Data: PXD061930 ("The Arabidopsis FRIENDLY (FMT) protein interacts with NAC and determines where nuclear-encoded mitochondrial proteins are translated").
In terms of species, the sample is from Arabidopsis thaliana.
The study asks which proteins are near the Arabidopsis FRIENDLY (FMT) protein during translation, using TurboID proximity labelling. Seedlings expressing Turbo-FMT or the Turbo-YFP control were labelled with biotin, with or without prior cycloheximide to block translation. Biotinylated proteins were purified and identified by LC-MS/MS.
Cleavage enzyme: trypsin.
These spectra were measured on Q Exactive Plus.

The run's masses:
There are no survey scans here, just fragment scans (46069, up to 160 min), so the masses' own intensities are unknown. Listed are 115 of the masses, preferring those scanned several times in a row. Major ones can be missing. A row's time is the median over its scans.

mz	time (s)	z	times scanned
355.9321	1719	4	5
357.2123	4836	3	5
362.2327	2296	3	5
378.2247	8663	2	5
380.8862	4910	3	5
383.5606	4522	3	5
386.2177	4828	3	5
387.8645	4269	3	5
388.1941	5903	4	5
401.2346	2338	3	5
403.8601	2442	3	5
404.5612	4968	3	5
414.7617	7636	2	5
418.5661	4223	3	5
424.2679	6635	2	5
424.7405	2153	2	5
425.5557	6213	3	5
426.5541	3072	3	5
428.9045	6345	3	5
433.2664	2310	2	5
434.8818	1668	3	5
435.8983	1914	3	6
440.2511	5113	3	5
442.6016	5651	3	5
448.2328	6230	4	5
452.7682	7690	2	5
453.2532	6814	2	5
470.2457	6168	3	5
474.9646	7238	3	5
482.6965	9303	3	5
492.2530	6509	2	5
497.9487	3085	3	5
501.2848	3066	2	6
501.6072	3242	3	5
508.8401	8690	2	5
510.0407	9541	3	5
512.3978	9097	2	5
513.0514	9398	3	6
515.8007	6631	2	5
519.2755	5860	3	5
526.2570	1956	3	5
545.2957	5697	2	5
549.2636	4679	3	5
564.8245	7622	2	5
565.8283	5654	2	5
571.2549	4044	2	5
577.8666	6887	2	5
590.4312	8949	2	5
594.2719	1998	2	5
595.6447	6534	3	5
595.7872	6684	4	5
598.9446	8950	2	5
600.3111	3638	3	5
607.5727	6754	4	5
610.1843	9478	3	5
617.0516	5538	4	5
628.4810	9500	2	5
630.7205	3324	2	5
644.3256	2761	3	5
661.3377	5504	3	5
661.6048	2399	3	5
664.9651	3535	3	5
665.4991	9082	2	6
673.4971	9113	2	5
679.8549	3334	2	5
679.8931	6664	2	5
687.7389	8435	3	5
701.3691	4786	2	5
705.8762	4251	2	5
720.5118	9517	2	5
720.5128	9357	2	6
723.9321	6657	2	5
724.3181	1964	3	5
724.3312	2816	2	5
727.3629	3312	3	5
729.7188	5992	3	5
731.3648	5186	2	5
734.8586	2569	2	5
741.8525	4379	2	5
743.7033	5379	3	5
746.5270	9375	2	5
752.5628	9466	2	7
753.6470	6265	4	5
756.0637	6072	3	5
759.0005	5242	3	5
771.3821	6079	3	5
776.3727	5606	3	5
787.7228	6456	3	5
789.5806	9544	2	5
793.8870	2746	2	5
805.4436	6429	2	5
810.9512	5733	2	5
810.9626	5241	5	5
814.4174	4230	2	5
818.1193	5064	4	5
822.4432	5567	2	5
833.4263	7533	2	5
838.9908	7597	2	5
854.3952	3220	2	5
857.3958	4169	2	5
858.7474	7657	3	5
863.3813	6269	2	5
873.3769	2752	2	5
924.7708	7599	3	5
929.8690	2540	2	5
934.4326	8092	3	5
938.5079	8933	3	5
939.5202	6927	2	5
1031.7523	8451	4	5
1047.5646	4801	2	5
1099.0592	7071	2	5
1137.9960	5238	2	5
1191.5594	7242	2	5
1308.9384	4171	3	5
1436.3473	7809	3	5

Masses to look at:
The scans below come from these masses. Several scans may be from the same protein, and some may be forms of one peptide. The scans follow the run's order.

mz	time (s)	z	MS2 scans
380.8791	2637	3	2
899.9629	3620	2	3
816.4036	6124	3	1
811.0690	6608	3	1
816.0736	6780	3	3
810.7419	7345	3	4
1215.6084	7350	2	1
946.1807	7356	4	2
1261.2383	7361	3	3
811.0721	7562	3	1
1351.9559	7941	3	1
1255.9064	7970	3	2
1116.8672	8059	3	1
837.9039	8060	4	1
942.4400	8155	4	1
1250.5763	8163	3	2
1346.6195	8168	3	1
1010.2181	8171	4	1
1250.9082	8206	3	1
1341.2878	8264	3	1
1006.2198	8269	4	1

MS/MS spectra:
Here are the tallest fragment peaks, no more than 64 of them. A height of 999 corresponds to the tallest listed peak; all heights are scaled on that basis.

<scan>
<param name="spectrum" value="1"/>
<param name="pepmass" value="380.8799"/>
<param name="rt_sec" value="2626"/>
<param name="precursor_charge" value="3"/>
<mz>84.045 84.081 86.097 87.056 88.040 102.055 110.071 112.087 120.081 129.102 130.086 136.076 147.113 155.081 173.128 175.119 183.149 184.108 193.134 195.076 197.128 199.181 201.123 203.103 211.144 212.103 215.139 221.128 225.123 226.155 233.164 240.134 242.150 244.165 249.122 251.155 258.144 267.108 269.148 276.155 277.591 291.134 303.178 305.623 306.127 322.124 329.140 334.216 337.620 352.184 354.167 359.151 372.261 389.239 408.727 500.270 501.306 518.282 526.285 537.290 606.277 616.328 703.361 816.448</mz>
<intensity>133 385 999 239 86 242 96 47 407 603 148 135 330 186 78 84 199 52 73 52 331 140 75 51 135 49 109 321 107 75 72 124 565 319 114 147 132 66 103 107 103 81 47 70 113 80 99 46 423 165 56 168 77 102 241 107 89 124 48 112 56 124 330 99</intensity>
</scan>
Labelled peaks:
- y1, 147.113
- y2, 244.165
- y3, 372.261
- y4, 501.306
- y4++, 251.155
- y5, 616.328
- y6, 703.361
- y6++, 352.184
- y7, 816.448
- y7++, 408.727
- b2, 212.103
- y1-H2O, 129.102
- y1-NH3, 130.086
- y2-H2O, 226.155
- y4-H2O++, 242.150
- b2-NH3, 195.076
- a1, 87.056
- a2, 184.108
- internal PLLSD, 526.285
- E-H2O immonium, 84.045
- K-NH3 immonium, 84.081
- L/I immonium, 86.097
- D immonium, 88.040
- E immonium, 102.055
Top candidate: NPLLSDEKPK (prob. 0.99)
From: Ankyrin repeat domain-containing protein 2A (AKR2A, Q9SAR5)

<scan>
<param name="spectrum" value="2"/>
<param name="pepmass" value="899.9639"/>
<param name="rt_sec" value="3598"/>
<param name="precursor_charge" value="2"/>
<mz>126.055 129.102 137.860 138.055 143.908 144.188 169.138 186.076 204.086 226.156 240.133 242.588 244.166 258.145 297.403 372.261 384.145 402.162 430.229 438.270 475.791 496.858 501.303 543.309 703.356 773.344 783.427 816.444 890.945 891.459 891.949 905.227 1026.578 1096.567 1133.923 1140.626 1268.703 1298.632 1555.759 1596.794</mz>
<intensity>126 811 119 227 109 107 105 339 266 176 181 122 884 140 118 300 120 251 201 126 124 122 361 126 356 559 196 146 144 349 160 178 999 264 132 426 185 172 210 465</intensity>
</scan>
Relative to scan 1, the neutral mass is about 658.30 Da heavier. The peaks in common include that scan's y2, y3, y4, y6 and y7.
Labelled peaks:
- y2, 244.166
- y3, 372.261
- y4, 501.303
- y6, 703.356
- y7, 816.444
- y9, 1026.578
- y10, 1140.626
- y11, 1268.703
- b4, 402.162
- b7, 773.344
- b10, 1096.567
- b12, 1298.632
- b14, 1555.759
- y1-H2O, 129.102
- y2-H2O, 226.156
- b4-H2O, 384.145
- precursor-H2O++, 890.945
- precursor-NH3++, 891.459
- internal EK-H2O, 240.133
- internal EK, 258.145
- internal NPLL, 438.270
Top candidate: [Acetyl]-ASNSEKNPLLSDEKPK (prob. 0.99)
From: Ankyrin repeat domain-containing protein 2A (AKR2A, Q9SAR5)

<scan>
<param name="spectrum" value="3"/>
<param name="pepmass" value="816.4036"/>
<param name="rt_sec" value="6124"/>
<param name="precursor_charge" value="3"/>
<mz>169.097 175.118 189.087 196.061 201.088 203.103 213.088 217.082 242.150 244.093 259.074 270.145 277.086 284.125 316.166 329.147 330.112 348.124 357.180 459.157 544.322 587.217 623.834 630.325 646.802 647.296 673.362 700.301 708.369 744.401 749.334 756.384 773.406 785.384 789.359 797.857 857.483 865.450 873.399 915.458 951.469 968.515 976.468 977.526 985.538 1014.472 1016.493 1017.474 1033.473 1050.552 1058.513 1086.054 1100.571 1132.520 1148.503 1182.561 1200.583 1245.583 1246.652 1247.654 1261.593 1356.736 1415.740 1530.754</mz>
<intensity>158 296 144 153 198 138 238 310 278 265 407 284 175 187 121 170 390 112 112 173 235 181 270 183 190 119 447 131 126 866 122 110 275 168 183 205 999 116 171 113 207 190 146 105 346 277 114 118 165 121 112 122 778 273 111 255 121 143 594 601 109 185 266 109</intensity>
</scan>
Labelled peaks:
- y1, 175.118
- y4, 544.322
- y5, 673.362
- y6, 744.401
- y7, 857.483
- y8, 985.538
- y9, 1100.571
- y10, 1247.654
- y12, 1415.740
- y12++, 708.369
- y13, 1530.754
- y15++, 865.450
- y18++, 1050.552
- y19++, 1086.054
- b2, 277.086
- b3, 348.124
- b7, 789.359
- y8-NH3, 968.515
- b2-CH4SO, 213.088
- b2-H2O, 259.074
- b3-CH4SO, 284.125
- b3-H2O, 330.112
- b4-H2O, 459.157
- b5-H2O, 587.217
- b6-H2O, 700.301
- b9-H2O, 1014.472
- b11-H2O, 1182.561
- internal PA, 169.097
- internal AE, 201.088
- internal QI, 242.150
- internal N[Deamidated]Q, 244.093
- internal PAF, 316.166
- internal AEQ, 329.147
- internal N[Deamidated]QL, 357.180
Top candidate: EM[Oxidation]AEQIAKDPAFN[Deamidated]QLAEQLQR (prob. 0.99)
From: Ankyrin repeat domain-containing protein 2A (AKR2A, Q9SAR5)

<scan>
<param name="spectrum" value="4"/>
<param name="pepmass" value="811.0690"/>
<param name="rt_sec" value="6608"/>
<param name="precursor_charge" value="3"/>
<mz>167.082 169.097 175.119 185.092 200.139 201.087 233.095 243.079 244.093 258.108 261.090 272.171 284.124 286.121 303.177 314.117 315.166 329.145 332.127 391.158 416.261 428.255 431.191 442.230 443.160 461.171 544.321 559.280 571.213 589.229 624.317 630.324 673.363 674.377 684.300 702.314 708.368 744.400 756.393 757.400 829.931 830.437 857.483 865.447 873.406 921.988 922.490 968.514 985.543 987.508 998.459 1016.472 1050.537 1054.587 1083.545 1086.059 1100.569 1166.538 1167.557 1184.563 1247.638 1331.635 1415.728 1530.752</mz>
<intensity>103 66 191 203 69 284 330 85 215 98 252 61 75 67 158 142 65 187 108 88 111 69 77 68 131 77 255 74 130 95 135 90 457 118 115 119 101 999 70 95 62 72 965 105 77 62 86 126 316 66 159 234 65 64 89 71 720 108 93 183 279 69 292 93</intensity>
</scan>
Compared with scan 3, this peptide measures about 16.00 Da lighter. Recurring here: that scan's y9, y10, y12, y12++, y13, y15++, y18++ and y19++. Moved by the same mass: scan 3's b2 to 261.090, b3 to 332.127.
Labelled peaks:
- y1, 175.119
- y2, 303.177
- y3, 416.261
- y4, 544.321
- y5, 673.363
- y6, 744.400
- y7, 857.483
- y8, 985.543
- y9, 1100.569
- y10, 1247.638
- y10++, 624.317
- y12, 1415.728
- y12++, 708.368
- y13, 1530.752
- y14++, 829.931
- y15++, 865.447
- y16++, 921.988
- y18++, 1050.537
- y19++, 1086.059
- b2, 261.090
- b3, 332.127
- b4, 461.171
- b5, 589.229
- b6, 702.314
- b9, 1016.472
- b11, 1184.563
- b12, 1331.635
- y8-NH3, 968.514
- y9-NH3, 1083.545
- b2-H2O, 243.079
- b3-H2O, 314.117
- b4-H2O, 443.160
- b5-H2O, 571.213
- b6-H2O, 684.300
- b9-H2O, 998.459
- a2, 233.095
- internal PA, 169.097
- internal AK, 200.139
- internal AE, 201.087
- internal N[Deamidated]Q, 244.093
- internal EQ, 258.108
- internal DPA, 284.124
- internal AKD, 315.166
- internal AEQ, 329.145
- internal FN[Deamidated]Q, 391.158
- internal DPAF, 431.191
- internal AEQI, 442.230
- y14++ iso1, 830.437
- y16++ iso1, 922.490
Top candidate: EMAEQIAKDPAFN[Deamidated]QLAEQLQR (prob. 0.99)
From: Ankyrin repeat domain-containing protein 2A (AKR2A, Q9SAR5)

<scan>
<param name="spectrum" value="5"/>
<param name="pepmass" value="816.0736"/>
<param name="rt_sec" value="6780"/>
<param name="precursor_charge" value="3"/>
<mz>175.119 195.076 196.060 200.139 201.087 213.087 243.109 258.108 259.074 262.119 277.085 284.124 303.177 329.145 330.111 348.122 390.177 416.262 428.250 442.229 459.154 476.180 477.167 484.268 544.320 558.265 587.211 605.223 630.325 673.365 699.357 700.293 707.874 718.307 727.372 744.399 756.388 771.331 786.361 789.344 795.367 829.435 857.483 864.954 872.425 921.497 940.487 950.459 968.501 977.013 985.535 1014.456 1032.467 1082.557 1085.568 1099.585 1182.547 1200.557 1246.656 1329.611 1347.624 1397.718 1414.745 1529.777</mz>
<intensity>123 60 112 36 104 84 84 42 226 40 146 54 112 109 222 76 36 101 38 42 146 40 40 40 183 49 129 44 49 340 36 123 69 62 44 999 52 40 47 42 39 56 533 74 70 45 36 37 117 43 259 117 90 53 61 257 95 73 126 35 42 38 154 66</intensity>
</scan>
Against scan 3, this peptide measures about 0.99 Da lighter. Recurring here: scan 3's b3, b7, y1, y4, y5, y6, y7 and y8. Moved by the same mass, divided by the ion's charge: scan 3's y9 to 1099.585, y10 to 1246.656, y12 to 1414.745, y12++ to 707.874, y13 to 1529.777.
Labelled peaks:
- y1, 175.119
- y2, 303.177
- y3, 416.262
- y4, 544.320
- y5, 673.365
- y6, 744.399
- y7, 857.483
- y8, 985.535
- y9, 1099.585
- y10, 1246.656
- y12, 1414.745
- y12++, 707.874
- y13, 1529.777
- y14++, 829.435
- y15++, 864.954
- y16++, 921.497
- y19++, 1085.568
- b2, 277.085
- b3, 348.122
- b4, 477.167
- b5, 605.223
- b6, 718.307
- b7, 789.344
- b9, 1032.467
- b11, 1200.557
- b12, 1347.624
- b14++, 795.367
- y6-NH3, 727.372
- y8-H2O++, 484.268
- y9-NH3, 1082.557
- y12-NH3, 1397.718
- y12-NH3++, 699.357
- y13-H2O++, 756.388
- y17-NH3++, 977.013
- b2-CH4SO, 213.087
- b2-H2O, 259.074
- b3-CH4SO, 284.124
- b3-H2O, 330.111
- b4-H2O, 459.154
- b5-H2O, 587.211
- b6-H2O, 700.293
- b7-H2O, 771.331
- b9-H2O, 1014.456
- b11-H2O, 1182.547
- b12-H2O, 1329.611
- b14-H2O++, 786.361
- internal AK, 200.139
- internal AE, 201.087
- internal NQ, 243.109
- internal EQ, 258.108
- internal FN, 262.119
- internal AEQ, 329.145
- internal FNQ, 390.177
- internal IAKD, 428.250
- internal AEQI, 442.229
- internal M[Oxidation]AEQ, 476.180
- internal PAFNQ, 558.265
Top candidate: EM[Oxidation]AEQIAKDPAFNQLAEQLQR (prob. 0.99)
From: Ankyrin repeat domain-containing protein 2A (AKR2A, Q9SAR5)

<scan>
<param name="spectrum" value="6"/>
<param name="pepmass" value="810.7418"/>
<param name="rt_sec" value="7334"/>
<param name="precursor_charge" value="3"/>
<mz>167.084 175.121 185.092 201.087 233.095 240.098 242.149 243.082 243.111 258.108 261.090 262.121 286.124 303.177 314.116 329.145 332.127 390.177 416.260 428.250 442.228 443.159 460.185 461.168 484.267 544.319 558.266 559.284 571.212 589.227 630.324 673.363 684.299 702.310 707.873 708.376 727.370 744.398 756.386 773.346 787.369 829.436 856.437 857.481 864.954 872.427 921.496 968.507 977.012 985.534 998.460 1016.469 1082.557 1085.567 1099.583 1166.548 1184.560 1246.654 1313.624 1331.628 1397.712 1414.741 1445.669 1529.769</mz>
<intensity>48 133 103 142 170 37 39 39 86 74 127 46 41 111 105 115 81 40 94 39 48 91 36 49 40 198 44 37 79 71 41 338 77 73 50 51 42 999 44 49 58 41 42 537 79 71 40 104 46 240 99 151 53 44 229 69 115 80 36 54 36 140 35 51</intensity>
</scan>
Against scan 4, the neutral mass is about 0.98 Da lighter. Shared peaks include that scan's y1, y2, y3, y4, y5, y6, y7 and y8. Shifted by that mass, divided by the ion's charge: that scan's y9 to 1099.583, y10 to 1246.654, y12 to 1414.741, y12++ to 707.873, y13 to 1529.769.
Labelled peaks:
- y1, 175.121
- y2, 303.177
- y3, 416.260
- y4, 544.319
- y5, 673.363
- y6, 744.398
- y7, 857.481
- y8, 985.534
- y9, 1099.583
- y10, 1246.654
- y12, 1414.741
- y12++, 707.873
- y13, 1529.769
- y14++, 829.436
- y15++, 864.954
- y16++, 921.496
- y19++, 1085.567
- b2, 261.090
- b3, 332.127
- b4, 461.168
- b5, 589.227
- b6, 702.310
- b7, 773.346
- b9, 1016.469
- b11, 1184.560
- b12, 1331.628
- b13, 1445.669
- b14++, 787.369
- y6-NH3, 727.370
- y8-NH3, 968.507
- y8-H2O++, 484.267
- y9-NH3, 1082.557
- y12-NH3, 1397.712
- y13-H2O++, 756.386
- y15-NH3++, 856.437
- y17-NH3++, 977.012
- b2-H2O, 243.082
- b3-H2O, 314.116
- b4-H2O, 443.159
- b5-H2O, 571.212
- b6-H2O, 684.299
- b9-H2O, 998.460
- b11-H2O, 1166.548
- b12-H2O, 1313.624
- a2, 233.095
- internal AE, 201.087
- internal EQ-H2O, 240.098
- internal QI, 242.149
- internal EQ, 258.108
- internal AEQ, 329.145
- internal FNQ, 390.177
- internal IAKD, 428.250
- internal AEQI, 442.228
- internal MAEQ, 460.185
- internal PAFNQ, 558.266
- y12++ iso1, 708.376
Top candidate: EMAEQIAKDPAFNQLAEQLQR (prob. 0.99)
From: Ankyrin repeat domain-containing protein 2A (AKR2A, Q9SAR5)

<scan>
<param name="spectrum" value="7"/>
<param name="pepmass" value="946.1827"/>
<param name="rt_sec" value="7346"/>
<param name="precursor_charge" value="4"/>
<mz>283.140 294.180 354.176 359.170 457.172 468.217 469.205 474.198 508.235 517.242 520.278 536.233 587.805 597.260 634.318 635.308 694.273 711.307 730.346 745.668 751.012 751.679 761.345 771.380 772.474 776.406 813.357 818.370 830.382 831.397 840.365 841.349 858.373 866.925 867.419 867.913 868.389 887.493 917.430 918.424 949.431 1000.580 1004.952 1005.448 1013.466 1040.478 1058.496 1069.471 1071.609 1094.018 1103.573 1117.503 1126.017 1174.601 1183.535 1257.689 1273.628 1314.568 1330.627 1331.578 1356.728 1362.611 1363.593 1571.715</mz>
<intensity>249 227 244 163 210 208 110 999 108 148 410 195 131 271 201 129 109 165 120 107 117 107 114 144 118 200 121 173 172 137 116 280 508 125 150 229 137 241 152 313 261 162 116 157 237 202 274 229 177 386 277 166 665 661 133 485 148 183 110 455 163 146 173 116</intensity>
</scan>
Labelled peaks:
- y2, 294.180
- y4, 520.278
- y5, 634.318
- y6, 771.380
- y7, 918.424
- y12++, 761.345
- y13++, 818.370
- y14++, 867.913
- y15++, 949.431
- y16++, 1013.466
- y18++, 1126.017
- y18+++, 751.012
- y19++, 1183.535
- y22++, 1362.611
- b11, 1058.496
- y15-CH4SO++, 917.430
- y16-NH3++, 1004.952
- y18-CH4SO++, 1094.018
- y18-NH3++, 1117.503
- b11-H2O, 1040.478
- internal PNA, 283.140
- internal PQQ, 354.176
- internal FPN, 359.170
- internal PNAGQ, 468.217
- internal DPQQ, 469.205
- internal PNFD, 474.198
- internal PQQY, 517.242
- internal PNAGQE, 597.260
- y16-NH3++ iso1, 1005.448
Top candidate: SIPNAGQEGGFPNFDPQQYVNTM[Oxidation]QQVM[Oxidation]HNPEFK (prob. 0.90)
From: Ankyrin repeat domain-containing protein 2A (AKR2A, Q9SAR5)

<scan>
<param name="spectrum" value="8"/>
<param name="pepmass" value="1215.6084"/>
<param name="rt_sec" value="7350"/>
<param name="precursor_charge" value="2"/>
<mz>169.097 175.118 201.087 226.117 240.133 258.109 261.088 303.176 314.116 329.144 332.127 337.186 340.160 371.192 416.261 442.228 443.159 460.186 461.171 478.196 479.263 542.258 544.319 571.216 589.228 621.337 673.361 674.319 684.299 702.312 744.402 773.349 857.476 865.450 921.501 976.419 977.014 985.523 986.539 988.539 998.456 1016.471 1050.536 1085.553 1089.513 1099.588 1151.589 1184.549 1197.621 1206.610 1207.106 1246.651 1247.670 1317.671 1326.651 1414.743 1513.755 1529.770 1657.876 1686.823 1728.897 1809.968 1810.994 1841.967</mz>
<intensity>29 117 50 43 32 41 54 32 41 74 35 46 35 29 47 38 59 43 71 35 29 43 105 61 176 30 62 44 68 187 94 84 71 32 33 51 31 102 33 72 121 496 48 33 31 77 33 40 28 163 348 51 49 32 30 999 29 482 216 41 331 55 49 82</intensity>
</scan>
Same neutral mass as scan 6, at another charge and at about the same time. Shared peaks include that scan's y6, y7, y9, y10, y12, y13, y16++ and y19++.
Labelled peaks:
- y1, 175.118
- y2, 303.176
- y3, 416.261
- y4, 544.319
- y5, 673.361
- y6, 744.402
- y7, 857.476
- y9, 1099.588
- y10, 1246.651
- y12, 1414.743
- y13, 1529.770
- y14, 1657.876
- y15, 1728.897
- y16, 1841.967
- y16++, 921.501
- y19++, 1085.553
- b2, 261.088
- b3, 332.127
- b4, 461.171
- b5, 589.228
- b6, 702.312
- b7, 773.349
- b9, 1016.471
- b11, 1184.549
- b15, 1686.823
- y17-NH3++, 977.014
- b3-H2O, 314.116
- b4-H2O, 443.159
- b5-H2O, 571.216
- b6-H2O, 684.299
- b9-H2O, 998.456
- a6, 674.319
- precursor-H2O++, 1206.610
- precursor-NH3++, 1207.106
- internal PA, 169.097
- internal AE, 201.087
- internal EQ, 258.109
- internal AEQ, 329.144
- internal EQI, 371.192
- internal AEQI, 442.228
- internal MAEQ, 460.186
Top candidate: EMAEQIAKDPAFNQLAEQLQR (prob. 0.99)
From: Ankyrin repeat domain-containing protein 2A (AKR2A, Q9SAR5)

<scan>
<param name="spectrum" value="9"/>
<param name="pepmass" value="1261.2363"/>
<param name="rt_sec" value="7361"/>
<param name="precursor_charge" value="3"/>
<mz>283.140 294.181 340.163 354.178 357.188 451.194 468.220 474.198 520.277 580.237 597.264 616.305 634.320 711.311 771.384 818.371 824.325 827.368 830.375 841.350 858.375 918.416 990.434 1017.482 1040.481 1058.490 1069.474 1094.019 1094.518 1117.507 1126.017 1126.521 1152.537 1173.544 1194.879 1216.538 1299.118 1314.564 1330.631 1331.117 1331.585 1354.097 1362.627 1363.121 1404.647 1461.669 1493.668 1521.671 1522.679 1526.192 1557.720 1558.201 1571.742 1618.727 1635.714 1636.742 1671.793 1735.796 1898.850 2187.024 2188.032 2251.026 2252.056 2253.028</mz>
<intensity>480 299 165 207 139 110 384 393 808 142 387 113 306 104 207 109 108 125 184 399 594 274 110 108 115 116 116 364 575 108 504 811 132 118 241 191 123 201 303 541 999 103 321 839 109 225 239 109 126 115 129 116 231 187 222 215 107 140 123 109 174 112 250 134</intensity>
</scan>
The same neutral mass as scan 7, at another charge and at about the same time. Shared peaks include that scan's y2, y4, y5, y6, y7, y13++, y18++ and y22++.
Labelled peaks:
- y2, 294.181
- y4, 520.277
- y5, 634.320
- y6, 771.384
- y7, 918.416
- y8, 1017.482
- y12, 1521.671
- y13, 1635.714
- y13++, 818.371
- y18, 2251.026
- y18++, 1126.017
- y22++, 1362.627
- b11, 1058.490
- y5-H2O, 616.305
- y7-NH3++, 451.194
- y18-CH4SO, 2187.024
- y18-CH4SO++, 1094.019
- y18-NH3++, 1117.507
- y22-NH3++, 1354.097
- b11-H2O, 1040.481
- internal PNA, 283.140
- internal PNAG, 340.163
- internal PQQ, 354.178
- internal PNAGQ, 468.220
- internal PNFD, 474.198
- internal PNAGQE, 597.264
- y18-CH4SO++ iso1, 1094.518
- y18++ iso1, 1126.521
- y22++ iso1, 1363.121
- y12 iso1, 1522.679
- y18-CH4SO iso1, 2188.032
Top candidate: SIPNAGQEGGFPNFDPQQYVNTM[Oxidation]QQVM[Oxidation]HNPEFK (prob. 0.90)
From: Ankyrin repeat domain-containing protein 2A (AKR2A, Q9SAR5)

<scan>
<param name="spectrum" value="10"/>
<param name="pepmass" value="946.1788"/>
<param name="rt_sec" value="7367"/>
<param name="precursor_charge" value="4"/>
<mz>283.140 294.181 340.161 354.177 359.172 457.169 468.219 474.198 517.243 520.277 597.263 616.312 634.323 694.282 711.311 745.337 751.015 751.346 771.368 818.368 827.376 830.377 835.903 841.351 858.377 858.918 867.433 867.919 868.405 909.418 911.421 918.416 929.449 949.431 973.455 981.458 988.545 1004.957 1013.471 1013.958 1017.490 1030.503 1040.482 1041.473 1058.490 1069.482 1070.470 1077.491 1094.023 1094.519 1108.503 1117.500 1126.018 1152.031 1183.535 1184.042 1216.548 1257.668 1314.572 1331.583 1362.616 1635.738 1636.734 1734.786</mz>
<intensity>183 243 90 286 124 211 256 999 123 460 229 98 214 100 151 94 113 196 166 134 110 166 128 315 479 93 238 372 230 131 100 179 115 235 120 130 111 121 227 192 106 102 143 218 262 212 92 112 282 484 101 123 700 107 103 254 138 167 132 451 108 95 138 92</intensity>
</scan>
Same neutral mass as scan 9, at another charge and at about the same time. Recurring here: that scan's y5, y6, y7, y8, y13, y13++, y18++ and y22++.
Labelled peaks:
- y2, 294.181
- y4, 520.277
- y5, 634.323
- y6, 771.368
- y7, 918.416
- y8, 1017.490
- y13, 1635.738
- y13++, 818.368
- y14, 1734.786
- y15++, 949.431
- y16++, 1013.471
- y17++, 1077.491
- y18++, 1126.018
- y18+++, 751.015
- y19++, 1183.535
- y22++, 1362.616
- b10, 911.421
- b11, 1058.490
- y5-H2O, 616.312
- y16-CH4SO++, 981.458
- y16-NH3++, 1004.957
- y18-CH4SO++, 1094.023
- y18-NH3++, 1117.500
- b11-H2O, 1040.482
- b11-NH3, 1041.473
- a11, 1030.503
- internal PNA, 283.140
- internal PNAG, 340.161
- internal PQQ, 354.177
- internal FPN, 359.172
- internal PNAGQ, 468.219
- internal PNFD, 474.198
- internal PQQY, 517.243
- internal PNAGQE, 597.263
- y18+++ iso1, 751.346
- y18-CH4SO++ iso1, 1094.519
- y19++ iso1, 1184.042
- y13 iso1, 1636.734
Top candidate: SIPNAGQEGGFPNFDPQQYVNTM[Oxidation]QQVM[Oxidation]HNPEFK (prob. 0.90)
From: Ankyrin repeat domain-containing protein 2A (AKR2A, Q9SAR5)

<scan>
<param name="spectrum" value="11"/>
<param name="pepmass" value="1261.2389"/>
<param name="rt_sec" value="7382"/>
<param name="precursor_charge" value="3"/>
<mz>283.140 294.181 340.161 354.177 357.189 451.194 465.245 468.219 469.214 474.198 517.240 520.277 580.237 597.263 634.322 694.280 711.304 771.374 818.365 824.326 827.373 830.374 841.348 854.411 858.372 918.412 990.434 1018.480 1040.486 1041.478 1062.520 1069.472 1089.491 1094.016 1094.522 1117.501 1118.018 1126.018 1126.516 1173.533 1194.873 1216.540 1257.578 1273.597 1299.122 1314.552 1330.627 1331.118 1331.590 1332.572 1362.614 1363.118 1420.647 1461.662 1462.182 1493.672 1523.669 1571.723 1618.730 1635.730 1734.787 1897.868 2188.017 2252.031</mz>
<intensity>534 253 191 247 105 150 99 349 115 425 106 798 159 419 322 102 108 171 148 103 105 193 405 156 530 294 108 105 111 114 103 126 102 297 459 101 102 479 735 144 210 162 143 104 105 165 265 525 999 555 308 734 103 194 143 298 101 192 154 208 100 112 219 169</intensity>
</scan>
Same neutral mass as scan 7, at another charge. The peaks in common include scan 7's y2, y4, y5, y6, y7, y13++, y18++ and y22++.
Labelled peaks:
- y2, 294.181
- y4, 520.277
- y5, 634.322
- y6, 771.374
- y7, 918.412
- y10, 1273.597
- y11, 1420.647
- y13, 1635.730
- y13++, 818.365
- y14, 1734.787
- y15, 1897.868
- y18++, 1126.018
- y22++, 1362.614
- b9, 854.411
- y7-NH3++, 451.194
- y13-CH4SO, 1571.723
- y18-CH4SO++, 1094.016
- y18-NH3++, 1117.501
- b5-H2O, 465.245
- b11-H2O, 1040.486
- b11-NH3, 1041.478
- internal PNA, 283.140
- internal PNAG, 340.161
- internal PQQ, 354.177
- internal PNAGQ, 468.219
- internal PNFD, 474.198
- internal PQQY, 517.240
- internal PNAGQE, 597.263
- y18-CH4SO++ iso1, 1094.522
- y18++ iso1, 1126.516
- y22++ iso1, 1363.118
Top candidate: SIPNAGQEGGFPNFDPQQYVNTM[Oxidation]QQVM[Oxidation]HNPEFK (prob. 0.90)
From: Ankyrin repeat domain-containing protein 2A (AKR2A, Q9SAR5)

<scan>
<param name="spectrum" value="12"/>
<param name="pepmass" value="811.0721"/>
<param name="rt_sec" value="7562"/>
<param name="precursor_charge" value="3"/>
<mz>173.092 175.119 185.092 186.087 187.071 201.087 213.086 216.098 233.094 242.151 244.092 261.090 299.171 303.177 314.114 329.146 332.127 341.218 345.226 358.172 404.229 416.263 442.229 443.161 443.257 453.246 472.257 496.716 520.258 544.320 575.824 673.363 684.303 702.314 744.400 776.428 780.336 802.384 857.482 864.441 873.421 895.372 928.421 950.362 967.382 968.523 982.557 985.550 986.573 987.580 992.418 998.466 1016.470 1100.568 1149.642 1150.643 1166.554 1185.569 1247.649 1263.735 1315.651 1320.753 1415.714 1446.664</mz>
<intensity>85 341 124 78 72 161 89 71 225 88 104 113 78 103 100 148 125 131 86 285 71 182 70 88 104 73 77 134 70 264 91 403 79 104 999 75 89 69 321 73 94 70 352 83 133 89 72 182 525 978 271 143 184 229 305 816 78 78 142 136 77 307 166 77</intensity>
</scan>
The same precursor as scan 4, but 16 min later. Shared peaks include scan 4's y4, y5, y6, y7, y8, y9, y10 and y12.
Labelled peaks:
- y1, 175.119
- y2, 303.177
- y3, 416.263
- y4, 544.320
- y5, 673.363
- y6, 744.400
- y7, 857.482
- y8, 985.550
- y9, 1100.568
- y10, 1247.649
- y12, 1415.714
- b2, 261.090
- b3, 332.127
- b6, 702.314
- b9, 1016.470
- b13, 1446.664
- y8-NH3, 968.523
- b3-H2O, 314.114
- b4-H2O, 443.161
- b6-H2O, 684.303
- b9-H2O, 998.466
- b11-H2O, 1166.554
- a2, 233.094
- internal AE-CO, 173.092
- internal DP-CO, 185.092
- internal AE, 201.087
- internal DP, 213.086
- internal N[Deamidated]Q-CO, 216.098
- internal QI, 242.151
- internal N[Deamidated]Q, 244.092
- internal AEQ, 329.146
- internal AEQI, 442.229
Top candidate: EMAEQIAKDPAFN[Deamidated]QLAEQLQR (prob. 0.99)
From: Ankyrin repeat domain-containing protein 2A (AKR2A, Q9SAR5)

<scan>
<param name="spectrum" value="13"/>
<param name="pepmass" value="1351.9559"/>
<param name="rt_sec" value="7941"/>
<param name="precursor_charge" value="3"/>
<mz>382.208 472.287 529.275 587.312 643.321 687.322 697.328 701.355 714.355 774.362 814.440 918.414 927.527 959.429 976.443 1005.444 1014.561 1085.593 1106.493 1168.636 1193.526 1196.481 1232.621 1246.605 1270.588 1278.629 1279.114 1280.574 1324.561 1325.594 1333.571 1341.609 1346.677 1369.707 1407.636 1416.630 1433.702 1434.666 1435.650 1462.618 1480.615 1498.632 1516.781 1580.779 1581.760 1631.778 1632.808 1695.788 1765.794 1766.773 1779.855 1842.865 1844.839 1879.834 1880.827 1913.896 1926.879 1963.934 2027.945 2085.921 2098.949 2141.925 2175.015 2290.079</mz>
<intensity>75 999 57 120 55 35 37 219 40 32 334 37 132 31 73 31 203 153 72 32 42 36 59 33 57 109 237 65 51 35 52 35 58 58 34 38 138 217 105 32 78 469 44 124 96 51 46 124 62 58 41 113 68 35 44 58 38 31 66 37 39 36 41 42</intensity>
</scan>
Labelled peaks:
- y4, 472.287
- y5, 587.312
- y6, 701.355
- y7, 814.440
- y8, 927.527
- y9, 1014.561
- y10, 1085.593
- y11, 1232.621
- y12, 1346.677
- y13, 1433.702
- y14, 1580.779
- y15, 1695.788
- y16, 1842.865
- y17, 1913.896
- y18, 2027.945
- y19, 2175.015
- b7, 687.322
- b8, 774.362
- b10, 918.414
- b11, 1005.444
- b12, 1106.493
- b13, 1193.526
- b16, 1498.632
- b19, 1765.794
- b20, 1879.834
- y11-CH4SO, 1168.636
- y13-CH4SO, 1369.707
- y14-CH4SO, 1516.781
- b4-H2O, 382.208
- b15-H2O, 1333.571
- b16-H2O, 1480.615
- internal PGLNF, 529.275
- internal PGLNFN, 643.321
- b20 iso1, 1880.827
Top candidate: SSKPESASGSSTSSAM[Oxidation]PGLNFNAFDFSNM[Oxidation]ASILNDPSIR (prob. 0.99)
From: Ankyrin repeat domain-containing protein 2A (AKR2A, Q9SAR5)

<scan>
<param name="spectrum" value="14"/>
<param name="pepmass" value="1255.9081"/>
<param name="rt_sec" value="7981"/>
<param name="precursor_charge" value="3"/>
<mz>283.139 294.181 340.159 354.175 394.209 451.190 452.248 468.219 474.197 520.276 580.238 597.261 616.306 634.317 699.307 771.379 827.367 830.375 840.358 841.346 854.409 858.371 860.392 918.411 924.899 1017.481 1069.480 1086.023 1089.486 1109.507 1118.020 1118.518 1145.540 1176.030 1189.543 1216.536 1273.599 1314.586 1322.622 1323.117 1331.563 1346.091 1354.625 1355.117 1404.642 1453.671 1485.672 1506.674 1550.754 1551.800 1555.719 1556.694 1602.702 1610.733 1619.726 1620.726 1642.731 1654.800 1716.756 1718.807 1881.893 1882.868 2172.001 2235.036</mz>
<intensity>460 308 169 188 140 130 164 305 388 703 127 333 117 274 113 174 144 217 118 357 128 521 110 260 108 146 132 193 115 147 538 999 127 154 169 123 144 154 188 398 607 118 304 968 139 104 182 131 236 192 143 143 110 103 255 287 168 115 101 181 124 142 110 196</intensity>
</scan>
Compared with scan 10, the neutral mass is about 15.98 Da lighter. Recurring here: scan 10's y2, y4, y5, y6, y7 and y8. Shifted by that mass, divided by the ion's charge: that scan's y13 to 1619.726, y14 to 1718.807, y17++ to 1069.480, y18++ to 1118.020, y22++ to 1354.625.
Labelled peaks:
- y2, 294.181
- y4, 520.276
- y5, 634.317
- y6, 771.379
- y7, 918.411
- y8, 1017.481
- y9, 1145.540
- y10, 1273.599
- y11, 1404.642
- y13, 1619.726
- y14, 1718.807
- y17++, 1069.480
- y18, 2235.036
- y18++, 1118.020
- y22++, 1354.625
- b9, 854.409
- y5-H2O, 616.306
- y7-NH3++, 451.190
- y13-NH3, 1602.702
- y14-CH4SO, 1654.800
- y18-CH4SO++, 1086.023
- y18-NH3++, 1109.507
- y22-CH4SO++, 1322.622
- y22-NH3++, 1346.091
- b4-H2O, 394.209
- b16-H2O, 1610.733
- internal PNA, 283.139
- internal PNAG, 340.159
- internal PQQ, 354.175
- internal PNAGQ, 468.219
- internal PNFD, 474.197
- internal PNAGQE, 597.261
- internal PNFDPQ, 699.307
- y18++ iso1, 1118.518
- y22-CH4SO++ iso1, 1323.117
- y13 iso1, 1620.726
Top candidate: SIPNAGQEGGFPNFDPQQYVNTMQQVM[Oxidation]HNPEFK (prob. 0.99)
From: Ankyrin repeat domain-containing protein 2A (AKR2A, Q9SAR5)

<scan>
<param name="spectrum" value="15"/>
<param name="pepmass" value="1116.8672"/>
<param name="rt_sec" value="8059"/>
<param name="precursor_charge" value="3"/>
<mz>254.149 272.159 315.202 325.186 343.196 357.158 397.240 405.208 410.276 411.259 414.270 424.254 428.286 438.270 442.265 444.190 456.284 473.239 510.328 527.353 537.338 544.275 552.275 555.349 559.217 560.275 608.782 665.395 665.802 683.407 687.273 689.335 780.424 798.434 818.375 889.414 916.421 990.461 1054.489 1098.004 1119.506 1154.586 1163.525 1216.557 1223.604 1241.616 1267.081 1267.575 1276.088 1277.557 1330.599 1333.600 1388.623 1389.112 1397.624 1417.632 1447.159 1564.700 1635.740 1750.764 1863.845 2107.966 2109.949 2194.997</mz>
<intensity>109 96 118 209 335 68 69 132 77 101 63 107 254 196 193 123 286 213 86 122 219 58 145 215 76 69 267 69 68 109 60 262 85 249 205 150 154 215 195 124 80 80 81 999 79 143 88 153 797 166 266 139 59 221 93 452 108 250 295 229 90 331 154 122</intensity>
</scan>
Labelled peaks:
- y3, 405.208
- y4, 552.275
- y5, 689.335
- y6, 818.375
- y7, 889.414
- y8, 990.461
- y9, 1119.506
- y10, 1216.557
- y10++, 608.782
- y11, 1330.599
- y11++, 665.802
- y12, 1417.632
- y13, 1564.700
- y14, 1635.740
- y15, 1750.764
- y16, 1863.845
- y18, 2107.966
- y18++, 1054.489
- y19, 2194.997
- y19++, 1098.004
- y20++, 1163.525
- y22++, 1276.088
- y23++, 1333.600
- y24++, 1397.624
- y25++, 1447.159
- b3, 272.159
- b4, 343.196
- b5, 456.284
- b6, 555.349
- b7, 683.407
- b8, 798.434
- b11, 1154.586
- b12, 1241.616
- y22-H2O++, 1267.081
- y22-NH3++, 1267.575
- y24-H2O++, 1388.623
- y24-NH3++, 1389.112
- b3-H2O, 254.149
- b4-H2O, 325.186
- b5-H2O, 438.270
- b6-H2O, 537.338
- b7-H2O, 665.395
- b8-H2O, 780.424
- b12-H2O, 1223.604
- a4, 315.202
- a5, 428.286
- a6, 527.353
- internal PQM, 357.158
- internal PQMS, 444.190
- internal PFLD, 473.239
- internal PFLDA, 544.275
Top candidate: LGTALVQDPQMSPFLDAFSNPETAEHFTER (prob. 0.99)
From: Ankyrin repeat domain-containing protein 2A (AKR2A, Q9SAR5)

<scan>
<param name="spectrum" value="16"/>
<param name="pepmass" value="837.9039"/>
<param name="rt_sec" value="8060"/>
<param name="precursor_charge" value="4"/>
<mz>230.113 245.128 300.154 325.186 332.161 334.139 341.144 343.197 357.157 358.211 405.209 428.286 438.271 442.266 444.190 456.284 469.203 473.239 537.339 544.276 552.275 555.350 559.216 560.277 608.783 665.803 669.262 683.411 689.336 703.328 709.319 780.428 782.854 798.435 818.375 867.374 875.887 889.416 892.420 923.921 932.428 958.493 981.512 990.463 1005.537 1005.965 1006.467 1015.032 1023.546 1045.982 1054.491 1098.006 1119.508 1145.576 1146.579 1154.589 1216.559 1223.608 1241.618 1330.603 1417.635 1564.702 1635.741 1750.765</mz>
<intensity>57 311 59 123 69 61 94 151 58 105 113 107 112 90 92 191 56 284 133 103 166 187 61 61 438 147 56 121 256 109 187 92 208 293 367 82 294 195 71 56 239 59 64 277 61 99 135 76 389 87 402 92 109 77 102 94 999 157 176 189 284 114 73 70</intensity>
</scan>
The same neutral mass as scan 15, at another charge and at about the same time. Shared peaks include that scan's y11, y11++, y12, y13, y14, y15, y18++ and y19++.
Labelled peaks:
- y3, 405.209
- y4, 552.275
- y5, 689.336
- y6, 818.375
- y7, 889.416
- y8, 990.463
- y9, 1119.508
- y10, 1216.559
- y10++, 608.783
- y11, 1330.603
- y11++, 665.803
- y12, 1417.635
- y12++, 709.319
- y13, 1564.702
- y13++, 782.854
- y14, 1635.741
- y15, 1750.765
- y15++, 875.887
- y16++, 932.428
- y17++, 1005.965
- y18++, 1054.491
- y18+++, 703.328
- y19++, 1098.006
- b4, 343.197
- b5, 456.284
- b6, 555.350
- b7, 683.411
- b8, 798.435
- b10, 1023.546
- b11, 1154.589
- b12, 1241.618
- y15-NH3++, 867.374
- y16-NH3++, 923.921
- y18-NH3++, 1045.982
- b4-H2O, 325.186
- b5-H2O, 438.271
- b6-H2O, 537.339
- b8-H2O, 780.428
- b10-H2O, 1005.537
- b12-H2O, 1223.608
- a5, 428.286
- internal GTA, 230.113
- internal PF, 245.128
- internal LDA, 300.154
- internal SPF, 332.161
- internal DAF, 334.139
- internal QDP, 341.144
- internal PQM, 357.157
- internal PFL, 358.211
- internal PQMS, 444.190
- internal QDPQ, 469.203
- internal PFLD, 473.239
- internal PFLDA, 544.276
- y17++ iso1, 1006.467
Top candidate: LGTALVQDPQMSPFLDAFSNPETAEHFTER (prob. 0.99)
From: Ankyrin repeat domain-containing protein 2A (AKR2A, Q9SAR5)

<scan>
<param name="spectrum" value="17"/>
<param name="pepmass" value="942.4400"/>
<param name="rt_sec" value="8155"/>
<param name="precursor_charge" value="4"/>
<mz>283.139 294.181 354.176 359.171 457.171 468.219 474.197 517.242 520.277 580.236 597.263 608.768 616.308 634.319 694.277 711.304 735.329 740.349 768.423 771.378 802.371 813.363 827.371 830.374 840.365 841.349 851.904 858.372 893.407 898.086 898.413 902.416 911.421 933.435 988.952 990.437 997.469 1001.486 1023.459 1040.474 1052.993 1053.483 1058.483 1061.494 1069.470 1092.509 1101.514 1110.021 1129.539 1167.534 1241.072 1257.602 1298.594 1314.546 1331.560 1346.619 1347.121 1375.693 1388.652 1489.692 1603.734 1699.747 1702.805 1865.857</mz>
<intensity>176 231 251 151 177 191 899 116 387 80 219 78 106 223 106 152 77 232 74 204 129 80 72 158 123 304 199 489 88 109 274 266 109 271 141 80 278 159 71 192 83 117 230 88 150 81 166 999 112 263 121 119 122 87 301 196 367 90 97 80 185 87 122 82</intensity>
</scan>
Labelled peaks:
- y2, 294.181
- y4, 520.277
- y5, 634.319
- y6, 771.378
- y7, 902.416
- y8, 1001.486
- y9, 1129.539
- y10, 1257.602
- y11, 1388.652
- y12, 1489.692
- y13, 1603.734
- y13++, 802.371
- y14, 1702.805
- y14++, 851.904
- y15, 1865.857
- y15++, 933.435
- y16++, 997.469
- y17++, 1061.494
- y18++, 1110.021
- y18+++, 740.349
- y19++, 1167.534
- y20++, 1241.072
- b10, 911.421
- b11, 1058.483
- y5-H2O, 616.308
- y16-NH3++, 988.952
- y18-NH3++, 1101.514
- b10-H2O, 893.407
- b11-H2O, 1040.474
- internal PNA, 283.139
- internal PQQ, 354.176
- internal PNAGQ, 468.219
- internal NFDP, 474.197
- internal PQQY, 517.242
- internal PNAGQE, 597.263
Top candidate: SIPNAGQEGGFP[Oxidation]NFDPQQYVNTMQQVMHNPEFK isolated at M+1 (prob. 0.90)
From: Ankyrin repeat domain-containing protein 2A (AKR2A, Q9SAR5)

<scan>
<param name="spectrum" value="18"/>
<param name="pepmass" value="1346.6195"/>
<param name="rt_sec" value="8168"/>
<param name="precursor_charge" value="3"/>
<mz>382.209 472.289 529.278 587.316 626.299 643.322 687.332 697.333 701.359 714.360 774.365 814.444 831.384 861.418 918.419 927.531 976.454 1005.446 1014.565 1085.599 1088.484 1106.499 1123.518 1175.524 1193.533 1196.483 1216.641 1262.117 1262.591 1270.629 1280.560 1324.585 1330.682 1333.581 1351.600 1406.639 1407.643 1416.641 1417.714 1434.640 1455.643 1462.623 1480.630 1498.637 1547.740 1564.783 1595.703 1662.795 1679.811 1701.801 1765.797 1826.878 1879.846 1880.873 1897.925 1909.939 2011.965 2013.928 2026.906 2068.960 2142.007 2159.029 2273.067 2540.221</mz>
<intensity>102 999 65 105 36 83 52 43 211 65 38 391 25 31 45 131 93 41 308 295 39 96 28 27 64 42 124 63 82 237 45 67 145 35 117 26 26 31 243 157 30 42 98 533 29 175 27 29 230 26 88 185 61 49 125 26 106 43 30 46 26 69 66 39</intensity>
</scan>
Against scan 13, the neutral mass is about 16.01 Da lighter. Shared peaks include scan 13's b20, y4, y5, y6, y7, y8, y9 and y10. Shifted by that mass: scan 13's y12 to 1330.682, y13 to 1417.714, y14 to 1564.783, y15 to 1679.811, y16 to 1826.878.
Labelled peaks:
- y4, 472.289
- y5, 587.316
- y6, 701.359
- y7, 814.444
- y8, 927.531
- y9, 1014.565
- y10, 1085.599
- y11, 1216.641
- y12, 1330.682
- y13, 1417.714
- y14, 1564.783
- y15, 1679.811
- y16, 1826.878
- y17, 1897.925
- y18, 2011.965
- y19, 2159.029
- y20, 2273.067
- y23, 2540.221
- y23++, 1270.629
- b7, 687.332
- b8, 774.365
- b9, 831.384
- b10, 918.419
- b11, 1005.446
- b12, 1106.499
- b13, 1193.533
- b14, 1280.560
- b15, 1351.600
- b16, 1498.637
- b17, 1595.703
- b19, 1765.797
- b20, 1879.846
- b21, 2026.906
- y15-NH3, 1662.795
- y19-NH3, 2142.007
- y23-NH3++, 1262.117
- b4-H2O, 382.209
- b12-H2O, 1088.484
- b13-H2O, 1175.524
- b15-H2O, 1333.581
- b16-CH4SO, 1434.640
- b16-H2O, 1480.630
- b19-CH4SO, 1701.801
- internal PGLNF, 529.278
- internal PGLNFN, 643.322
Top candidate: SSKPESASGSSTSSAM[Oxidation]PGLNFNAFDFSNMASILNDPSIR (prob. 0.99)
From: Ankyrin repeat domain-containing protein 2A (AKR2A, Q9SAR5)

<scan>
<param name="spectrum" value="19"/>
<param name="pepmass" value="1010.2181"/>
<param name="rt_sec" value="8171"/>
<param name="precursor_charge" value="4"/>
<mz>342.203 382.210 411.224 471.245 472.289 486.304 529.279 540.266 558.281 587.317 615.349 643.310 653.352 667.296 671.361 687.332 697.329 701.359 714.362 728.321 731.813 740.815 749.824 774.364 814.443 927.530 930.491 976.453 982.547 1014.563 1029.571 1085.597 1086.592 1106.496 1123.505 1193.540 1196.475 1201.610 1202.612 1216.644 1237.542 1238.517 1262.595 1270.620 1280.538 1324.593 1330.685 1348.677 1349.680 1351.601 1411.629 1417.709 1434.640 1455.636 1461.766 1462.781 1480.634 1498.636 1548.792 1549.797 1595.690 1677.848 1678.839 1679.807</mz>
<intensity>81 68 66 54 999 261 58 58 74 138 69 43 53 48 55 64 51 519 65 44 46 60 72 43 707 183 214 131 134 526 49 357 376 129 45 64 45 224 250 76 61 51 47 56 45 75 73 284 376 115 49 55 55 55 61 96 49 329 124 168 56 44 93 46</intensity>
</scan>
The same neutral mass as scan 18, at another charge and at about the same time. Shared peaks include that scan's y8, y9, y10, y11, y12, y13, y15 and y23++.
Labelled peaks:
- y4, 472.289
- y5, 587.317
- y6, 701.359
- y7, 814.443
- y8, 927.530
- y9, 1014.563
- y10, 1085.597
- y11, 1216.644
- y12, 1330.685
- y13, 1417.709
- y15, 1679.807
- y23++, 1270.620
- b7, 687.332
- b8, 774.364
- b12, 1106.496
- b13, 1193.540
- b15, 1351.601
- b16, 1498.636
- b16++, 749.824
- b17, 1595.690
- b25++, 1237.542
- b28++, 1411.629
- b4-H2O, 382.210
- b15-H2O++, 667.296
- b16-CH4SO, 1434.640
- b16-H2O, 1480.634
- b16-H2O++, 740.815
- internal PGLNF, 529.279
- y10 iso1, 1086.592
Top candidate: SSKPESASGSSTSSAM[Oxidation]PGLNFNAFDFSNMASILNDPSIR (prob. 0.99)
From: Ankyrin repeat domain-containing protein 2A (AKR2A, Q9SAR5)
Likely co-fragmented peptide: VEIESLFDGVDLSEPLTR, 2+, precursor 1010.02. Ions: b3 342.203, b4 471.245, y4 486.304, b5 558.281, y5 615.349, b6 671.361, y8 930.491, y11 1201.610, y12 1348.677, y13 1461.766, y14 1548.792, y15 1677.848

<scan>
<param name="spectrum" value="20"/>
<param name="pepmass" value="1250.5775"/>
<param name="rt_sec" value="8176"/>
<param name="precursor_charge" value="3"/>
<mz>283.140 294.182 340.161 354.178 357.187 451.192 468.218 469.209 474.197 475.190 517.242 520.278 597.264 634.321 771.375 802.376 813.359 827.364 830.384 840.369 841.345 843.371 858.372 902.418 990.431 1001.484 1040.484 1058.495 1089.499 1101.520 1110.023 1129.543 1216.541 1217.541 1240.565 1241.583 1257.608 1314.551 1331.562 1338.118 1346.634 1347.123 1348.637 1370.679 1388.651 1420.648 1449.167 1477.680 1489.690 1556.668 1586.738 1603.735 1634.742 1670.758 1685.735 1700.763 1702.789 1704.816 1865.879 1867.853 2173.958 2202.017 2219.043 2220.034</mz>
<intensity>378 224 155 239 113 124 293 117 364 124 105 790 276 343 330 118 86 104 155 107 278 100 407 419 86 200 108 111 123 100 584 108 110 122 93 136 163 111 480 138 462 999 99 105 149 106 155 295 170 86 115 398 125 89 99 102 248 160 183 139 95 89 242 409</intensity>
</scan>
Compared with scan 14, this peptide measures about 15.99 Da lighter. Recurring here: that scan's y2, y4, y5 and y6. Shifted by that mass: scan 14's y7 to 902.418, y8 to 1001.484, y9 to 1129.543, y10 to 1257.608, y11 to 1388.651.
Labelled peaks:
- y2, 294.182
- y4, 520.278
- y5, 634.321
- y6, 771.375
- y7, 902.418
- y8, 1001.484
- y9, 1129.543
- y10, 1257.608
- y11, 1388.651
- y12, 1489.690
- y13, 1603.735
- y13++, 802.376
- y14, 1702.789
- y15, 1865.879
- y18, 2219.043
- y18++, 1110.023
- y22++, 1346.634
- b11, 1058.495
- y10-NH3, 1240.565
- y13-NH3, 1586.738
- y18-NH3, 2202.017
- y18-NH3++, 1101.520
- y22-NH3++, 1338.118
- b11-H2O, 1040.484
- b18-NH3, 1867.853
- internal PNA, 283.140
- internal PNAG, 340.161
- internal PQQ, 354.178
- internal PNAGQ, 468.218
- internal PNFD, 474.197
- internal PQQY, 517.242
- internal PNAGQE, 597.264
- y18 iso1, 2220.034
Top candidate: SIPNAGQEGGFPNFDPQQYVNTMQQVMHNPEFK (prob. 0.90)
From: Ankyrin repeat domain-containing protein 2A (AKR2A, Q9SAR5)

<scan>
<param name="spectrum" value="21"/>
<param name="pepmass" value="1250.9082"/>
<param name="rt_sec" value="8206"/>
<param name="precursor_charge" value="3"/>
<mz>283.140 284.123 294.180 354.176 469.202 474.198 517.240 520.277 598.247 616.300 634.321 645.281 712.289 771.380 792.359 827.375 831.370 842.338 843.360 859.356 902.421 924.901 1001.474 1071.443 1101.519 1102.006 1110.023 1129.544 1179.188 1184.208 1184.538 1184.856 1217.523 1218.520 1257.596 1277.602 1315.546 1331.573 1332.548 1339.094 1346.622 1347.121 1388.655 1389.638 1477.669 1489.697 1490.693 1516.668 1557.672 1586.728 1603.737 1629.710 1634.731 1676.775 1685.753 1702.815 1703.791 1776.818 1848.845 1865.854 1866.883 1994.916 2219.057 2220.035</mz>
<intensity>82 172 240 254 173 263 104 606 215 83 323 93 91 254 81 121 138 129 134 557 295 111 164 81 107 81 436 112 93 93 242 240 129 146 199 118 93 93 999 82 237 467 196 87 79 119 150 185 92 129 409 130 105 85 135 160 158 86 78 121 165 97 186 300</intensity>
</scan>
Compared with scan 20, the neutral mass is about 0.99 Da heavier. Shared peaks include that scan's y10, y11, y12, y13, y14, y15, y18 and y18++. Shifted by that mass, divided by the ion's charge: scan 20's y22++ to 1347.121.
Labelled peaks:
- y2, 294.180
- y4, 520.277
- y5, 634.321
- y6, 771.380
- y7, 902.421
- y8, 1001.474
- y9, 1129.544
- y10, 1257.596
- y11, 1388.655
- y12, 1489.697
- y13, 1603.737
- y14, 1702.815
- y15, 1865.854
- y18, 2219.057
- y18++, 1110.023
- y22++, 1347.121
- y25++, 1477.669
- y28++, 1634.731
- y31+++, 1184.208
- b16, 1629.710
- y5-H2O, 616.300
- y13-NH3, 1586.728
- y14-NH3, 1685.753
- y15-NH3, 1848.845
- y18-NH3++, 1101.519
- internal PNA, 283.140
- internal PQQ, 354.176
- internal DPQQ, 469.202
- internal PQQY, 517.240
- y31+++ iso1, 1184.538
- y12 iso1, 1490.693
Top candidate: SIPNAGQEGGFPN[Deamidated]FDPQQYVNTMQQVMHNPEFK (prob. 0.95)
From: Ankyrin repeat domain-containing protein 2A (AKR2A, Q9SAR5)

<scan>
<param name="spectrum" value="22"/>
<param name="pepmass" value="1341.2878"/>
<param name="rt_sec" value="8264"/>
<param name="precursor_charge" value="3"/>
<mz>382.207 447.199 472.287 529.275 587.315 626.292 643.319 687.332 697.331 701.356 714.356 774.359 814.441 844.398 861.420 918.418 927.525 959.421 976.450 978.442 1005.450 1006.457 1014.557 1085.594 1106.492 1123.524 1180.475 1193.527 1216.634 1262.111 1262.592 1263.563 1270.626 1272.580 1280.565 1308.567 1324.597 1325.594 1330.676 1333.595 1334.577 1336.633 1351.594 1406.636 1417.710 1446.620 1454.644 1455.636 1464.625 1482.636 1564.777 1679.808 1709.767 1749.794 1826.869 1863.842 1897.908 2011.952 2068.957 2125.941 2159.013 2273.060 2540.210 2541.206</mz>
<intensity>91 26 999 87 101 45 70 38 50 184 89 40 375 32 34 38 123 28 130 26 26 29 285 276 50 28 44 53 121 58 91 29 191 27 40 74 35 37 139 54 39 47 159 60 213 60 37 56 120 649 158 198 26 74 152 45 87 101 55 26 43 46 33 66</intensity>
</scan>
Compared with scan 18, the neutral mass is about 16.00 Da lighter. Shared peaks include scan 18's y15, y16, y17, y18, y19, y20, y23 and y23++. Moved by the same mass: that scan's b16 to 1482.636, b19 to 1749.794, b20 to 1863.842.
Labelled peaks:
- y4, 472.287
- y5, 587.315
- y6, 701.356
- y7, 814.441
- y8, 927.525
- y9, 1014.557
- y10, 1085.594
- y11, 1216.634
- y12, 1330.676
- y13, 1417.710
- y14, 1564.777
- y15, 1679.808
- y16, 1826.869
- y17, 1897.908
- y18, 2011.952
- y19, 2159.013
- y20, 2273.060
- y23, 2540.210
- y23++, 1270.626
- b7, 687.332
- b8, 774.359
- b10, 918.418
- b11, 1005.450
- b12, 1106.492
- b13, 1193.527
- b14, 1280.565
- b15, 1351.594
- b16, 1482.636
- b19, 1749.794
- b20, 1863.842
- y23-NH3++, 1262.111
- b4-H2O, 382.207
- b15-H2O, 1333.595
- b15-NH3, 1334.577
- b16-H2O, 1464.625
- b34-NH3++, 1709.767
- a16, 1454.644
- internal NFNA, 447.199
- internal PGLNF, 529.275
- internal PGLNFN, 643.319
- b11 iso1, 1006.457
- a16 iso1, 1455.636
- y23 iso1, 2541.206
Top candidate: SSKPESASGSSTSSAMPGLNFNAFDFSNMASILNDPSIR (prob. 0.99)
From: Ankyrin repeat domain-containing protein 2A (AKR2A, Q9SAR5)

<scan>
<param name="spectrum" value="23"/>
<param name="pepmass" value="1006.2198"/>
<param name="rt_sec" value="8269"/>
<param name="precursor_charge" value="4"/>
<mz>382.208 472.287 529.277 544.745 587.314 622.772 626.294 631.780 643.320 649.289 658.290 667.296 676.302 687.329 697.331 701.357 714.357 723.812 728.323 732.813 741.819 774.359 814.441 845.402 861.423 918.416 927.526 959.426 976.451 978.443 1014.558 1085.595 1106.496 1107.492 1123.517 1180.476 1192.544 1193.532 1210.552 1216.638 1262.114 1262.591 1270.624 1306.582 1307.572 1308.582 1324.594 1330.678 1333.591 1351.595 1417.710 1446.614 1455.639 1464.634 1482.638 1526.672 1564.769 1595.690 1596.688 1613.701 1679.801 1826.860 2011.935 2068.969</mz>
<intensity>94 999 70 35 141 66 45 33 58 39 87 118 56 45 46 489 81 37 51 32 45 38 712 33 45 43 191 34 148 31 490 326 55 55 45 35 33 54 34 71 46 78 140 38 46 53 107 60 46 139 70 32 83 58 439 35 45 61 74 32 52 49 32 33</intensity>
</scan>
Same neutral mass as scan 22, at another charge and at about the same time. The peaks in common include scan 22's y10, y11, y12, y13, y14, y15, y16 and y23++.
Labelled peaks:
- y4, 472.287
- y5, 587.314
- y6, 701.357
- y7, 814.441
- y8, 927.526
- y9, 1014.558
- y10, 1085.595
- y11, 1216.638
- y12, 1330.678
- y13, 1417.710
- y14, 1564.769
- y15, 1679.801
- y16, 1826.860
- y23++, 1270.624
- b7, 687.329
- b8, 774.359
- b10, 918.416
- b12, 1106.496
- b13, 1193.532
- b15, 1351.595
- b15++, 676.302
- b16, 1482.638
- b16++, 741.819
- b4-H2O, 382.208
- b12-H2O++, 544.745
- b14-H2O++, 631.780
- b15-H2O, 1333.591
- b15-H2O++, 667.296
- b16-H2O, 1464.634
- b16-H2O++, 732.813
- internal PGLNF, 529.277
- internal PGLNFN, 643.320
- b12 iso1, 1107.492
Top candidate: SSKPESASGSSTSSAMPGLNFNAFDFSNMASILNDPSIR (prob. 0.99)
From: Ankyrin repeat domain-containing protein 2A (AKR2A, Q9SAR5)

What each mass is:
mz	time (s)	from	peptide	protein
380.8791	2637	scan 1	NPLLSDEKPK	AKR2A
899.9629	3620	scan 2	[Acetyl]-ASNSEKNPLLSDEKPK	AKR2A
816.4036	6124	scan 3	EM[Oxidation]AEQIAKDPAFN[Deamidated]QLAEQLQR	AKR2A
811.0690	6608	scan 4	EMAEQIAKDPAFN[Deamidated]QLAEQLQR	AKR2A
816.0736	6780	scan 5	EM[Oxidation]AEQIAKDPAFNQLAEQLQR	AKR2A
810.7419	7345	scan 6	EMAEQIAKDPAFNQLAEQLQR	AKR2A
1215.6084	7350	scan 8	EMAEQIAKDPAFNQLAEQLQR	AKR2A
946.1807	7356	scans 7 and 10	SIPNAGQEGGFPNFDPQQYVNTM[Oxidation]QQVM[Oxidation]HNPEFK	AKR2A
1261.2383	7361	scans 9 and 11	SIPNAGQEGGFPNFDPQQYVNTM[Oxidation]QQVM[Oxidation]HNPEFK	AKR2A
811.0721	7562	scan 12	EMAEQIAKDPAFN[Deamidated]QLAEQLQR	AKR2A
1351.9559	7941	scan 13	SSKPESASGSSTSSAM[Oxidation]PGLNFNAFDFSNM[Oxidation]ASILNDPSIR	AKR2A
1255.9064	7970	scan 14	SIPNAGQEGGFPNFDPQQYVNTMQQVM[Oxidation]HNPEFK	AKR2A
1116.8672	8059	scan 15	LGTALVQDPQMSPFLDAFSNPETAEHFTER	AKR2A
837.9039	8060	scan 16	LGTALVQDPQMSPFLDAFSNPETAEHFTER	AKR2A
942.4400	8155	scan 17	SIPNAGQEGGFP[Oxidation]NFDPQQYVNTMQQVMHNPEFK isolated at M+1	AKR2A
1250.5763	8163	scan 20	SIPNAGQEGGFPNFDPQQYVNTMQQVMHNPEFK	AKR2A
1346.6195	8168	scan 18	SSKPESASGSSTSSAM[Oxidation]PGLNFNAFDFSNMASILNDPSIR	AKR2A
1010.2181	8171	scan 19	SSKPESASGSSTSSAM[Oxidation]PGLNFNAFDFSNMASILNDPSIR	AKR2A
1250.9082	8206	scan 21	SIPNAGQEGGFPN[Deamidated]FDPQQYVNTMQQVMHNPEFK	AKR2A
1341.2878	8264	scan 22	SSKPESASGSSTSSAMPGLNFNAFDFSNMASILNDPSIR	AKR2A
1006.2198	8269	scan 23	SSKPESASGSSTSSAMPGLNFNAFDFSNMASILNDPSIR	AKR2A

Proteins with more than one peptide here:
- Scans 1, 2, 3, 4, 5, 6, 7, 8, 9, 10, 11, 12, 13, 14, 15, 16, 17, 18, 19, 20, 21, 22 and 23: 6 peptides of Ankyrin repeat domain-containing protein 2A (AKR2A, Q9SAR5). These scans cover residues 2-17, 24-116 and 122-151 of its 342 residues.